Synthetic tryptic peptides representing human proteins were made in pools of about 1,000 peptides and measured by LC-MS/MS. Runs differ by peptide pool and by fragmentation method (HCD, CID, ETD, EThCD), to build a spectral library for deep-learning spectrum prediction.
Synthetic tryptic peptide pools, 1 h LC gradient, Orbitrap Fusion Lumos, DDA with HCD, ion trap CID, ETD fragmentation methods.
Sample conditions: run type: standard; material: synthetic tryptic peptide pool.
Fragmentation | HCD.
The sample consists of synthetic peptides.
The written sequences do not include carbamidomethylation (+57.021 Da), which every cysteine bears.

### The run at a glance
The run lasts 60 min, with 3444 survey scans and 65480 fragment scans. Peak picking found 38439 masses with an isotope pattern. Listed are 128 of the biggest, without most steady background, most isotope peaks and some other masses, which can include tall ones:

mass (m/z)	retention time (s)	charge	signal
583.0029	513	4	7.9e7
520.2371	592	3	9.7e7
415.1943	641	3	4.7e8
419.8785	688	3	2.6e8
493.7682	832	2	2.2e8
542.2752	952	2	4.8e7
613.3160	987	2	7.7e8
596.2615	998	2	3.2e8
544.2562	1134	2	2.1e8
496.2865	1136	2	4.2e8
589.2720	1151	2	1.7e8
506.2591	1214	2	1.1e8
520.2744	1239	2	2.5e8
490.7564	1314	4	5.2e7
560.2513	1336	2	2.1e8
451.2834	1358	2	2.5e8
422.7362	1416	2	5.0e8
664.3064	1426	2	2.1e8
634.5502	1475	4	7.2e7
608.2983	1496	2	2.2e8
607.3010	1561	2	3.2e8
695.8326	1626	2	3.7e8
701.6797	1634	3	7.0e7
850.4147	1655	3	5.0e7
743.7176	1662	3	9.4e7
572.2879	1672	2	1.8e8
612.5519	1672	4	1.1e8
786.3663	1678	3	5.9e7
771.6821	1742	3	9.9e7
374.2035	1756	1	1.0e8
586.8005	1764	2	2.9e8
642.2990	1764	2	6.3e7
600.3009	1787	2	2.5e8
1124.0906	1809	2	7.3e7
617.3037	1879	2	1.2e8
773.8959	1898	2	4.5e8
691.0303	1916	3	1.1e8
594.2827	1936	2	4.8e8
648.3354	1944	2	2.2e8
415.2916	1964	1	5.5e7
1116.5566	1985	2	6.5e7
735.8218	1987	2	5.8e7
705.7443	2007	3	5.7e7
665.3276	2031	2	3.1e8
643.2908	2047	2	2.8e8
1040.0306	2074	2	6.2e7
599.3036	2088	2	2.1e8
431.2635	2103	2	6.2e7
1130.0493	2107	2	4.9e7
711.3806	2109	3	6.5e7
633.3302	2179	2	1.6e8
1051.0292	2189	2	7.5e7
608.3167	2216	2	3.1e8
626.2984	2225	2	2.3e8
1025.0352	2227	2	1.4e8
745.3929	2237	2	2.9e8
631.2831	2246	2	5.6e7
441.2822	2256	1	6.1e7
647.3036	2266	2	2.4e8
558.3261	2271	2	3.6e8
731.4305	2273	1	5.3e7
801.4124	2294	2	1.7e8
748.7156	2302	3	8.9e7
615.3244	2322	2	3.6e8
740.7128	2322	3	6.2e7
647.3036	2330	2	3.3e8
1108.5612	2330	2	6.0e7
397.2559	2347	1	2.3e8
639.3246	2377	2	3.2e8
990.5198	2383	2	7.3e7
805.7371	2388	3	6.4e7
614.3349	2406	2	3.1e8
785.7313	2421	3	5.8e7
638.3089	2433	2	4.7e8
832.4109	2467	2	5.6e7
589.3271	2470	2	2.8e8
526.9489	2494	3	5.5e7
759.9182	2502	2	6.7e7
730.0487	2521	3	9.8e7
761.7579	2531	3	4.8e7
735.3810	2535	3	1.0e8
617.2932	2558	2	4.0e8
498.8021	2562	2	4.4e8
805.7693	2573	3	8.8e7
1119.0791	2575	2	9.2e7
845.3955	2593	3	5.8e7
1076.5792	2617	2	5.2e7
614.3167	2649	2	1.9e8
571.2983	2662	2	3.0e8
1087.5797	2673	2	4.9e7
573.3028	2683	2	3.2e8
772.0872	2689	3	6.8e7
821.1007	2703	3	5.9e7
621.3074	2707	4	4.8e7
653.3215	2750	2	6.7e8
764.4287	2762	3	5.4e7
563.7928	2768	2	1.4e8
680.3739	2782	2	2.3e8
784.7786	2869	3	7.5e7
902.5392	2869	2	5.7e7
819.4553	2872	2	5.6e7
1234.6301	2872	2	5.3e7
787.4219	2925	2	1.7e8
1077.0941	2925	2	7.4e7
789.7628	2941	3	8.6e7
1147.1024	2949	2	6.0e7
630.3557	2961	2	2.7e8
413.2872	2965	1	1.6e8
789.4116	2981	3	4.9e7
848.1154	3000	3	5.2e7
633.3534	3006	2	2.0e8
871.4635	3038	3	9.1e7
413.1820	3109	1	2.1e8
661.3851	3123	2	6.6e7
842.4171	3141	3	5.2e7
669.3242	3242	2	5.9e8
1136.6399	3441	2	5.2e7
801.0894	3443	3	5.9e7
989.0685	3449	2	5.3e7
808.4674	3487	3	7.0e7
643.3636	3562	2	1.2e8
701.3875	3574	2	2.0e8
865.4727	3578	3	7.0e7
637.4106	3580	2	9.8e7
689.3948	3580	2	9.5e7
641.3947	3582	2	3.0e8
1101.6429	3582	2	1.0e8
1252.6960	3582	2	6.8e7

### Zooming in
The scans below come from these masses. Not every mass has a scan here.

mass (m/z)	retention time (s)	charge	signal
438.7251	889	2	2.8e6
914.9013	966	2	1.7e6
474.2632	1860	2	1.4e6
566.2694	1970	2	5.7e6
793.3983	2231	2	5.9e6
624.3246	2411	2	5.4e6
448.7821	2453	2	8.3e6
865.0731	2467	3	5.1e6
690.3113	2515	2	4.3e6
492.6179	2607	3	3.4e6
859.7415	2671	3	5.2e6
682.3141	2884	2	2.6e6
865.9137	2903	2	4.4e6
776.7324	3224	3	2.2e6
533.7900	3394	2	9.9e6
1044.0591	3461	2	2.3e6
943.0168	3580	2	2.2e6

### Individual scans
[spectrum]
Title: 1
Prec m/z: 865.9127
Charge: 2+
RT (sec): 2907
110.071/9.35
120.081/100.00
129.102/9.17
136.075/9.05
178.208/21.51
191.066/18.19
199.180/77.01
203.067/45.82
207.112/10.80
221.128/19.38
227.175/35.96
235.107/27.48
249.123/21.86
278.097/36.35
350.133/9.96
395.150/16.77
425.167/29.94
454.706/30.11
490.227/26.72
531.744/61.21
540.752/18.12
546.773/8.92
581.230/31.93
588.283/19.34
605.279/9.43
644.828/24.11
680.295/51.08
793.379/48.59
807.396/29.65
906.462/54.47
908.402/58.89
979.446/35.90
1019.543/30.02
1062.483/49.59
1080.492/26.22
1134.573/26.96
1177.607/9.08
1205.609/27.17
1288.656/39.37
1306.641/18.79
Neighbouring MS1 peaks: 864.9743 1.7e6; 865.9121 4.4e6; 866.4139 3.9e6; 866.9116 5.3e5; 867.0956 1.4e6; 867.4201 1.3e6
Candidate: LLPCHWVLDATFSDG (confidence 99%)
Ion assignments: y2 = 191.066 | y3 = 278.097 | y4 = 425.167 | b2 = 227.175 | b6 = 807.396 | b7 = 906.462 | b8 = 1019.543 | b9 = 1134.573 | b10 = 1205.609 | b11 = 1306.641 | b11-H2O = 1288.656 | b11-H2O++ = 644.828 | a2 = 199.180 | a10 = 1177.607 | internal SD = 203.067 | internal FS-CO = 207.112 | internal TF-CO = 221.128 | internal FS = 235.107 | internal TF = 249.123 | internal FSD = 350.133 | internal PCH = 395.150 | internal PCHW = 581.230 | internal PCHWV = 680.295 | internal PCHWVL = 793.379 | imm. H = 110.071 | imm. F = 120.081

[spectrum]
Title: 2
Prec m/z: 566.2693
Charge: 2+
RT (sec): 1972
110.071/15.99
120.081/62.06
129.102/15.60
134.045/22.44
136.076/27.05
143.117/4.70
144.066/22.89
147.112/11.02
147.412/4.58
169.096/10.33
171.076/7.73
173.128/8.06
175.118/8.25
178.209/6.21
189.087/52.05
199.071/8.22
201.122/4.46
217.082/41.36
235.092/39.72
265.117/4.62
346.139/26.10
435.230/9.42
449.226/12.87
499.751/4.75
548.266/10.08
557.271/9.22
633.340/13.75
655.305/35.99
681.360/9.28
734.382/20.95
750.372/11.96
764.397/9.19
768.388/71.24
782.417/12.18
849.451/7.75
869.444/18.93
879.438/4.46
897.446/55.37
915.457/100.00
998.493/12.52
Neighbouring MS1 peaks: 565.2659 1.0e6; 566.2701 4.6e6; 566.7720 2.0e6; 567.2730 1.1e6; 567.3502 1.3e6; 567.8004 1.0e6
Candidate: DTFLRTYTD (confidence 99%)
Ion assignments: y1 = 134.045 | y2 = 235.092 | y5 = 655.305 | y6 = 768.388 | y7 = 915.457 | b2 = 217.082 | b5 = 633.340 | b6 = 734.382 | b7 = 897.446 | b7++ = 449.226 | b8 = 998.493 | b8++ = 499.751 | y6-H2O = 750.372 | b2-H2O = 199.071 | b3-H2O = 346.139 | b7-H2O = 879.438 | a2 = 189.087 | a7 = 869.444 | internal TY = 265.117 | imm. F = 120.081 | imm. Y = 136.076

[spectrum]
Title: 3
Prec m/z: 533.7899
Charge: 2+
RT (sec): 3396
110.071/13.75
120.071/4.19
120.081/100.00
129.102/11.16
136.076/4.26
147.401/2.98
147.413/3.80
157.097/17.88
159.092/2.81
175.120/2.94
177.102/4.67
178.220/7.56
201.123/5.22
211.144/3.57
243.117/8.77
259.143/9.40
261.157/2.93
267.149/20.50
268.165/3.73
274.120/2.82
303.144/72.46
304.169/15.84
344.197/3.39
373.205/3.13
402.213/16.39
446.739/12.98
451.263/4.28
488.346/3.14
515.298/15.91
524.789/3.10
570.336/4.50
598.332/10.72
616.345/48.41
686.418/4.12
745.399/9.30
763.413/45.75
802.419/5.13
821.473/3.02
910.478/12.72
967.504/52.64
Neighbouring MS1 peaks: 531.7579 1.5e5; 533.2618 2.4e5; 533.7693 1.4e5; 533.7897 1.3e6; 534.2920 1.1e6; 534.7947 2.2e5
Candidate: VGFFTLVHF (confidence 99%)
Ion assignments: y2 = 303.144 | y3 = 402.213 | y4 = 515.298 | y5 = 616.345 | y6 = 763.413 | y7 = 910.478 | y8 = 967.504 | b2 = 157.097 | b3 = 304.169 | y5-H2O = 598.332 | y6-H2O = 745.399 | y6-H2O++ = 373.205 | y7-H2O++ = 446.739 | a2 = 129.102 | parent-H2O++ = 524.789 | internal TLVH = 451.263 | imm. H = 110.071 | imm. F = 120.081

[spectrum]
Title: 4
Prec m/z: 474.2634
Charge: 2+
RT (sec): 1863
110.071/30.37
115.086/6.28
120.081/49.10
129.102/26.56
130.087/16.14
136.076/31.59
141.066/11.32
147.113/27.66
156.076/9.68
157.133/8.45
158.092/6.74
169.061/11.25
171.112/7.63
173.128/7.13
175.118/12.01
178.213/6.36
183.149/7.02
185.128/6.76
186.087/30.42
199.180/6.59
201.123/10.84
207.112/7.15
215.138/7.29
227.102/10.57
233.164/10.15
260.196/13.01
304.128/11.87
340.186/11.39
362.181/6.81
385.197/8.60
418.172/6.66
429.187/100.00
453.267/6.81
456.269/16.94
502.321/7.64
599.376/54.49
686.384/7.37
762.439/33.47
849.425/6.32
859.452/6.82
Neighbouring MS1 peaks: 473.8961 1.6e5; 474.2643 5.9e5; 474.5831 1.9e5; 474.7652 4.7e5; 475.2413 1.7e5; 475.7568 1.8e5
Candidate: ANYPEILK (confidence 99%)
Ion assignments: y1 = 147.113 | y2 = 260.196 | y4 = 502.321 | y5 = 599.376 | y6 = 762.439 | b2 = 186.087 | y1-H2O = 129.102 | y1-NH3 = 130.087 | y7-NH3 = 859.452 | b2-NH3 = 169.061 | a2 = 158.092 | internal PE = 227.102 | internal PEI = 340.186 | internal PEIL = 453.267 | imm. Y = 136.076

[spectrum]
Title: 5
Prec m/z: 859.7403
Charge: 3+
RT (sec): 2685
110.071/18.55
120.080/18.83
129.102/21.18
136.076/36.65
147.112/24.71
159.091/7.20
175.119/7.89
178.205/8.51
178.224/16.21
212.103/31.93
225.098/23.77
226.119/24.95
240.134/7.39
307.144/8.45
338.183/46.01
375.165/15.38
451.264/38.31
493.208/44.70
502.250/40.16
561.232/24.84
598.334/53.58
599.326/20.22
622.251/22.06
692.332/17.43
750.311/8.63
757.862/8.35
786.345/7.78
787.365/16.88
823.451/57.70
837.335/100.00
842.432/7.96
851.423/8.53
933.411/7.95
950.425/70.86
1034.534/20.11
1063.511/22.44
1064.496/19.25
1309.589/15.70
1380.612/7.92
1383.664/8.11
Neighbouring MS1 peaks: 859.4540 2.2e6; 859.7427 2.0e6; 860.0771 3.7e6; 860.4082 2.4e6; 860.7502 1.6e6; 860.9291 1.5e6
Candidate: SHLIFPQPNYADMLISQEGCEK (confidence 99%)
Ion assignments: y1 = 147.112 | y4 = 493.208 | y5 = 622.251 | y6 = 750.311 | y7 = 837.335 | y8 = 950.425 | y9 = 1063.511 | y11 = 1309.589 | y12 = 1380.612 | b2 = 225.098 | b3 = 338.183 | b4 = 451.264 | b5 = 598.334 | b7 = 823.451 | b9 = 1034.534 | b12 = 1383.664 | b12++ = 692.332 | b13++ = 757.862 | y1-H2O = 129.102 | y8-NH3 = 933.411 | internal PN = 212.103 | internal PQ = 226.119 | internal PNY = 375.165 | internal PNYAD = 561.232 | imm. H = 110.071 | imm. F = 120.080 | imm. Y = 136.076

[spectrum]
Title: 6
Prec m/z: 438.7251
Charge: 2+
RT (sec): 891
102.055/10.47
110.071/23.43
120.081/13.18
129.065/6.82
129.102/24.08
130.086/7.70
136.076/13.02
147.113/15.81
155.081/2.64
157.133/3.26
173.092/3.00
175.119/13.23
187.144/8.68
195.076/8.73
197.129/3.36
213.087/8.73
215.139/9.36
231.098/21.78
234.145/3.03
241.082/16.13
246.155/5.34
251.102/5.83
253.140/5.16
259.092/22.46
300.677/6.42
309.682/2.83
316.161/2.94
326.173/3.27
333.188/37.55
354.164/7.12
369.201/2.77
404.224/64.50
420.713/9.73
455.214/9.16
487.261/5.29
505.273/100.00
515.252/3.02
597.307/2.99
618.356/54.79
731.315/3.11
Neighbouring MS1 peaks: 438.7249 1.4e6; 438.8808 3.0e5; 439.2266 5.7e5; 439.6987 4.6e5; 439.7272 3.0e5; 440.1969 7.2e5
Candidate: EELTASAR (confidence 99%)
Ion assignments: y1 = 175.119 | y2 = 246.155 | y3 = 333.188 | y4 = 404.224 | y5 = 505.273 | y5++ = 253.140 | y6 = 618.356 | y6++ = 309.682 | b2 = 259.092 | y3-NH3 = 316.161 | y5-H2O = 487.261 | y6-H2O++ = 300.677 | b2-H2O = 241.082 | b3-H2O = 354.164 | b4-H2O = 455.214 | a1 = 102.055 | a2 = 231.098 | internal TA-H2O = 155.081 | internal TA = 173.092 | internal LT-CO = 187.144 | internal LT-H2O = 197.129 | internal LT = 215.139

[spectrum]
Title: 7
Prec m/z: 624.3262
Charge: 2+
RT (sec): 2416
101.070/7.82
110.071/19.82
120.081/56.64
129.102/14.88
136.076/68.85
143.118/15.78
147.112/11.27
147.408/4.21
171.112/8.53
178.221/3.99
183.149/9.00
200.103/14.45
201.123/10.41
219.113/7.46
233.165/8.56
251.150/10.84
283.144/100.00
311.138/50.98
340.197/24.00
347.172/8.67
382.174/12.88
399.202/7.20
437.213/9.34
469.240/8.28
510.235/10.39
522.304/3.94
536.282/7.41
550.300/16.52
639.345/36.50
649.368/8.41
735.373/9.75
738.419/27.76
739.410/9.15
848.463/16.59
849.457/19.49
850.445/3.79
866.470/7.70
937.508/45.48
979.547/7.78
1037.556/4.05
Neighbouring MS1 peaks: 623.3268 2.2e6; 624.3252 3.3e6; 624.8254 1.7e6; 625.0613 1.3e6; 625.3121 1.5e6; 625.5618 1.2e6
Candidate: YFAQVGLEHLA (confidence 99%)
Ion assignments: y3 = 340.197 | y4 = 469.240 | y6 = 639.345 | y7 = 738.419 | y8 = 866.470 | y9 = 937.508 | b2 = 311.138 | b3 = 382.174 | b4 = 510.235 | y8-H2O = 848.463 | a2 = 283.144 | internal GL-CO = 143.118 | internal GL = 171.112 | internal AQ = 200.103 | internal FA = 219.113 | internal HL = 251.150 | internal FAQ = 347.172 | internal GLEH = 437.213 | imm. Q = 101.070 | imm. H = 110.071 | imm. F = 120.081 | imm. Y = 136.076 | y7 M+1 = 739.410

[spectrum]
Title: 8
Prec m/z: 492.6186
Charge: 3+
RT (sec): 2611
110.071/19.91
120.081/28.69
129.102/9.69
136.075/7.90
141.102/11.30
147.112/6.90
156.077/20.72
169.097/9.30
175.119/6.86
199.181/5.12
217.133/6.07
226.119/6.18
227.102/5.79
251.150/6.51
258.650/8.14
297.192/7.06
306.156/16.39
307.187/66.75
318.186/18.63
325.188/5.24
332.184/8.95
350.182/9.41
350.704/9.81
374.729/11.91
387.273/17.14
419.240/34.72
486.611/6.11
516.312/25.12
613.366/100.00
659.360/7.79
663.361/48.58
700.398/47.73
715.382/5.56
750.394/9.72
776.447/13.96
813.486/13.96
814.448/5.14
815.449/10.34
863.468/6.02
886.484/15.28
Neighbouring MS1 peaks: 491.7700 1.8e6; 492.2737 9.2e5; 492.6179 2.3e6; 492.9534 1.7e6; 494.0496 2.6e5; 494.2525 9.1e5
Candidate: PAHLPFLSPEVLR (confidence 99%)
Ion assignments: y1 = 175.119 | y3 = 387.273 | y5 = 613.366 | y5++ = 307.187 | y6 = 700.398 | y6++ = 350.704 | y7 = 813.486 | b2 = 169.097 | b3 = 306.156 | b4 = 419.240 | b5++ = 258.650 | b6 = 663.361 | b6++ = 332.184 | b7 = 776.447 | b8 = 863.468 | a2 = 141.102 | parent-H2O+++ = 486.611 | internal PE = 227.102 | internal HL = 251.150 | imm. H = 110.071 | imm. F = 120.081

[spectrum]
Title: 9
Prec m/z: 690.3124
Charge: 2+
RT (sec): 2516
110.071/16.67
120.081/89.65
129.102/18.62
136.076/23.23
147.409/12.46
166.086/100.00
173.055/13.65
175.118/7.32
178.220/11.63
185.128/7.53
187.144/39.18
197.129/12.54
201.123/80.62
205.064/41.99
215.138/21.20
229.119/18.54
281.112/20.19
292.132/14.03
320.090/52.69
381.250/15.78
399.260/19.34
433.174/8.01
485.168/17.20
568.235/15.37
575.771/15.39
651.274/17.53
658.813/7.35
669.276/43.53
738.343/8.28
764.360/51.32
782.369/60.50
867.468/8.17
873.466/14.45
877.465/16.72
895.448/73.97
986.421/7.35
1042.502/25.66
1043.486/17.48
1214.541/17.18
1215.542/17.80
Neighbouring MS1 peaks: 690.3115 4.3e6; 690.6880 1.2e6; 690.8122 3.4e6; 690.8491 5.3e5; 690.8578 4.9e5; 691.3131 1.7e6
Candidate: DLDSHTLIM(ox)GDF (confidence 99%)
Ion assignments: y1 = 166.086 | y2 = 281.112 | y4 = 485.168 | b2 = 229.119 | b5 = 568.235 | b6 = 669.276 | b7 = 782.369 | b8 = 895.448 | b9 = 1042.502 | b11 = 1214.541 | b6-H2O = 651.274 | b7-H2O = 764.360 | a2 = 201.123 | a8 = 867.468 | internal GD = 173.055 | internal TL-CO = 187.144 | internal TL-H2O = 197.129 | internal M(ox)G = 205.064 | internal TL = 215.138 | internal M(ox)GD = 320.090 | internal IM(ox)GD = 433.174 | imm. H = 110.071 | imm. F = 120.081 | b11 M+1 = 1215.542

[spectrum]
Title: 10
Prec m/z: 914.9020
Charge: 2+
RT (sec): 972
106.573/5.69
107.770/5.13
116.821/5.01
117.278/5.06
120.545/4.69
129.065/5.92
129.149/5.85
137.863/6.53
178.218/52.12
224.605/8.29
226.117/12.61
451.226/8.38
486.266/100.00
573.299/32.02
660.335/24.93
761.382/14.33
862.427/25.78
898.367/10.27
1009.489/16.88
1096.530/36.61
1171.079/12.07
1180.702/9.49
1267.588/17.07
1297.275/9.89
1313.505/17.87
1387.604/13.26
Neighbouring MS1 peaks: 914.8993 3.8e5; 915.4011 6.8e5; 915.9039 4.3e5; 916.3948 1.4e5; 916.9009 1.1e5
Candidate: GNTSDSGNSFTTSSPQNK (confidence 90%)
Ion assignments: y4 = 486.266 | y5 = 573.299 | y6 = 660.335 | y7 = 761.382 | y8 = 862.427 | y9 = 1009.489 | y10 = 1096.530 | y12 = 1267.588 | internal PQ = 226.117

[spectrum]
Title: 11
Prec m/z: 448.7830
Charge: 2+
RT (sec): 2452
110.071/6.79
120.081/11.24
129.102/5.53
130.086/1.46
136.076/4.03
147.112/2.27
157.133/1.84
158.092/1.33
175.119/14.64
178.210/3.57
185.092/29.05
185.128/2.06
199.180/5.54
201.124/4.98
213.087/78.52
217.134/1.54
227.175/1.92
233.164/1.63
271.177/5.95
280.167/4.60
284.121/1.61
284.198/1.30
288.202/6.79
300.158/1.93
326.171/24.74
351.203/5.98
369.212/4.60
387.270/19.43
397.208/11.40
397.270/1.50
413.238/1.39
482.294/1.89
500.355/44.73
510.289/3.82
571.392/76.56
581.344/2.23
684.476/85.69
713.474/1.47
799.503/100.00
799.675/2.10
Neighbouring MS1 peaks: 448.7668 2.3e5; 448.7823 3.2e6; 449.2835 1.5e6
Candidate: PDLALVLR (confidence 99%)
Ion assignments: y1 = 175.119 | y2 = 288.202 | y3 = 387.270 | y4 = 500.355 | y5 = 571.392 | y6 = 684.476 | y7 = 799.503 | b2 = 213.087 | b3 = 326.171 | b4 = 397.208 | b5 = 510.289 | y1-NH3 = 158.092 | y2-NH3 = 271.177 | a2 = 185.092 | a4 = 369.212 | a5 = 482.294 | internal LA-CO = 157.133 | internal LA = 185.128 | internal ALV = 284.198 | internal DLA = 300.158 | internal DLAL = 413.238

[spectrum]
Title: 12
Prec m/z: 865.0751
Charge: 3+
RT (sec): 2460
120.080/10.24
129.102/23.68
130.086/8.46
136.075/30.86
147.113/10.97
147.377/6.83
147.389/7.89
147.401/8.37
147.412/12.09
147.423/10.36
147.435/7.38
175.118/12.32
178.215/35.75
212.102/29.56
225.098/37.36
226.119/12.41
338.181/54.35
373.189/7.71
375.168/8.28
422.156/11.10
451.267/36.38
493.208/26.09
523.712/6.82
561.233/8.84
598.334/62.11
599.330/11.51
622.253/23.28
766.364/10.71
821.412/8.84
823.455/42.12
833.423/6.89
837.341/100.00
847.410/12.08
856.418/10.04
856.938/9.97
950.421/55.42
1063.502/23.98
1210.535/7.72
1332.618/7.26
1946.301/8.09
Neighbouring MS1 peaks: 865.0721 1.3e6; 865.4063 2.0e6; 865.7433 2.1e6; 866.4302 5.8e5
Compared with scan 5, the neutral mass is about 16.00 Da heavier. Recurring here: that scan's b5, b7, y1, y4, y5, y7, y8 and y9.
Candidate: SHLIFPQPNYADM(ox)LISQEGCEK (confidence 99%)
Ion assignments: y1 = 147.113 | y4 = 493.208 | y5 = 622.253 | y7 = 837.341 | y8 = 950.421 | y9 = 1063.502 | y10 = 1210.535 | b2 = 225.098 | b3 = 338.181 | b4 = 451.267 | b5 = 598.334 | b7 = 823.455 | y1-H2O = 129.102 | y1-NH3 = 130.086 | y12-CH4SO = 1332.618 | internal PN = 212.102 | internal PQ = 226.119 | internal FPQ = 373.189 | internal PNY = 375.168 | internal PNYAD = 561.233 | imm. F = 120.080 | imm. Y = 136.075 | b5 M+1 = 599.330

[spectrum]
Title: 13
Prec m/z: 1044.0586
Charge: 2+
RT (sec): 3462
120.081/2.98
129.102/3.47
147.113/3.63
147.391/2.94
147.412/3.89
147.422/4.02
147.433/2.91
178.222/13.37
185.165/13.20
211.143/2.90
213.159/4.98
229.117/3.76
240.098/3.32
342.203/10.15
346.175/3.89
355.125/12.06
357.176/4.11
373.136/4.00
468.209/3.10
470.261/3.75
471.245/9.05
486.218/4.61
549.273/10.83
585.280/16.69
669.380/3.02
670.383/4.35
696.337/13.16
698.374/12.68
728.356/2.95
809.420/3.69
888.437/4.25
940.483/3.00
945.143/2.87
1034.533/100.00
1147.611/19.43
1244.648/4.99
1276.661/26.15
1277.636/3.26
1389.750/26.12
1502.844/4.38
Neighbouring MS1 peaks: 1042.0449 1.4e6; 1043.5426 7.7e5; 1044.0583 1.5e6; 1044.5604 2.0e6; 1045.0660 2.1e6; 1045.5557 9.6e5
Candidate: LVEQDIIEIPQLFCLEK (confidence 99%)
Ion assignments: y1 = 147.113 | y4 = 549.273 | y5 = 696.337 | y6 = 809.420 | y8 = 1034.533 | y9 = 1147.611 | y10 = 1276.661 | y11 = 1389.750 | y12 = 1502.844 | b2 = 213.159 | b3 = 342.203 | b4 = 470.261 | b5 = 585.280 | b6 = 698.374 | b8 = 940.483 | y1-H2O = 129.102 | a2 = 185.165 | a6 = 670.383 | internal IP = 211.143 | internal VE = 229.117 | internal EQD-H2O = 355.125 | internal VEQ = 357.176 | internal EQD = 373.136 | internal DIIE = 471.245 | internal EQDI = 486.218 | imm. F = 120.081

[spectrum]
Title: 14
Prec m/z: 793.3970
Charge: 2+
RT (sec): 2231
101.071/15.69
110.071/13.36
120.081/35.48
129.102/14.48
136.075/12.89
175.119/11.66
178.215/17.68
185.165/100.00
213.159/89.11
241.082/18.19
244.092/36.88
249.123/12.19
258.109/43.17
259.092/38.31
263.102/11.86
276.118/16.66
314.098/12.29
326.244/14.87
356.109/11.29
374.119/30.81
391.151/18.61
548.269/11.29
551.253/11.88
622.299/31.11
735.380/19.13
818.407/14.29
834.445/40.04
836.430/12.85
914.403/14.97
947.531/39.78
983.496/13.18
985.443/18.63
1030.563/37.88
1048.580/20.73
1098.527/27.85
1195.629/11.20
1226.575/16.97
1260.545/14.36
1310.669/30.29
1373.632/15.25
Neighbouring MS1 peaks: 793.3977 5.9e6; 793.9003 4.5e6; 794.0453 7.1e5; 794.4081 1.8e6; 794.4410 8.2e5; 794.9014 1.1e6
Candidate: IVIAGNHELTFDQE (confidence 99%)
Ion assignments: y2 = 276.118 | y3 = 391.151 | y11 = 1260.545 | y12 = 1373.632 | b2 = 213.159 | b3 = 326.244 | b8 = 834.445 | b9 = 947.531 | b10 = 1048.580 | b11 = 1195.629 | b12 = 1310.669 | y2-H2O = 258.109 | y2-NH3 = 259.092 | y3-NH3 = 374.119 | b10-H2O = 1030.563 | a2 = 185.165 | internal DQ = 244.092 | internal TF = 249.123 | internal FD = 263.102 | imm. Q = 101.071 | imm. H = 110.071 | imm. F = 120.081

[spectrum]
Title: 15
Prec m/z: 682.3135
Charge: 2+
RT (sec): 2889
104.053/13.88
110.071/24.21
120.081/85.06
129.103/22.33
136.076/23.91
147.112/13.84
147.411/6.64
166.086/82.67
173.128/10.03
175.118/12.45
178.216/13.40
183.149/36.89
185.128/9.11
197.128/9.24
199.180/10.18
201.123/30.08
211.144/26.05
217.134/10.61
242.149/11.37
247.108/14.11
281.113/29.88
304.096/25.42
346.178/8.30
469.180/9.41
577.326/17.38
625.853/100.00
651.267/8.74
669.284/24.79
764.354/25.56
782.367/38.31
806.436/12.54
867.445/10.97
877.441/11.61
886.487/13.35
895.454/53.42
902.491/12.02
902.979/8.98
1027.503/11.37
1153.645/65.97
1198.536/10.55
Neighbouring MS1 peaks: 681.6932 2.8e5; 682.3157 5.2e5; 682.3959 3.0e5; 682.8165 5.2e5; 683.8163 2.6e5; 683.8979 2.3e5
Relative to scan 9, this peptide measures about 16.00 Da lighter. Shared peaks include scan 9's b6, b7, b8, y1 and y2. Shifted by that mass: scan 9's b11 to 1198.536, y4 to 469.180.
Candidate: DLDSHTLIMGDF (confidence 90%)
Ion assignments: y1 = 166.086 | y2 = 281.113 | y4 = 469.180 | b6 = 669.284 | b7 = 782.367 | b8 = 895.454 | b11 = 1198.536 | b6-H2O = 651.267 | b7-H2O = 764.354 | b8-H2O = 877.441 | a2 = 201.123 | a8 = 867.445 | internal MGD = 304.096 | imm. M = 104.053 | imm. H = 110.071 | imm. F = 120.081

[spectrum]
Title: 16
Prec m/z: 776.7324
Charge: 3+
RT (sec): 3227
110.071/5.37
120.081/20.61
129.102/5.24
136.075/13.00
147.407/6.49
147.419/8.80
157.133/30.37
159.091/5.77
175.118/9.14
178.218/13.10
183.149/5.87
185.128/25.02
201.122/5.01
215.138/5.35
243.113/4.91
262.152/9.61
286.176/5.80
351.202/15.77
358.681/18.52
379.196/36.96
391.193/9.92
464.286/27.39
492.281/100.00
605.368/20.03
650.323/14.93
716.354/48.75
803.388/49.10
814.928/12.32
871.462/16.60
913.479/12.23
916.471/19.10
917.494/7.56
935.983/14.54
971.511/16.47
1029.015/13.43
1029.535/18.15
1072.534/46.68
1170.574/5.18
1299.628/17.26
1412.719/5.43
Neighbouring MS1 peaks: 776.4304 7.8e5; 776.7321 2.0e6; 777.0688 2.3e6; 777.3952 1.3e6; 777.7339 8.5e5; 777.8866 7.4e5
Candidate: ALSDAELGRWAELLSPLDESR (confidence 99%)
Ion assignments: y1 = 175.118 | y2 = 262.152 | y3 = 391.193 | y6 = 716.354 | y6++ = 358.681 | y7 = 803.388 | y8 = 916.471 | y14++ = 814.928 | y15++ = 871.462 | y16++ = 935.983 | y17++ = 971.511 | y18++ = 1029.015 | y19++ = 1072.534 | b2 = 185.128 | b9 = 913.479 | b11 = 1170.574 | b12 = 1299.628 | b12++ = 650.323 | b13 = 1412.719 | a2 = 157.133 | internal LS = 201.122 | imm. W = 159.091

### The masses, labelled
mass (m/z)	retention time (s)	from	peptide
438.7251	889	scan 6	EELTASAR
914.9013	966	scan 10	GNTSDSGNSFTTSSPQNK
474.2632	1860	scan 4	ANYPEILK
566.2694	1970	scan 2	DTFLRTYTD
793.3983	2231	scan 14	IVIAGNHELTFDQE
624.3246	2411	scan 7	YFAQVGLEHLA
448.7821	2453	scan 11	PDLALVLR
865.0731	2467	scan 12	SHLIFPQPNYADM(ox)LISQEGCEK
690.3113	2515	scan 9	DLDSHTLIM(ox)GDF
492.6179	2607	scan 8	PAHLPFLSPEVLR
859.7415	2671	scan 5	SHLIFPQPNYADMLISQEGCEK
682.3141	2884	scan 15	DLDSHTLIMGDF
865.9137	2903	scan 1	LLPCHWVLDATFSDG
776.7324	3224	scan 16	ALSDAELGRWAELLSPLDESR
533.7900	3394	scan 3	VGFFTLVHF
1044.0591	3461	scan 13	LVEQDIIEIPQLFCLEK
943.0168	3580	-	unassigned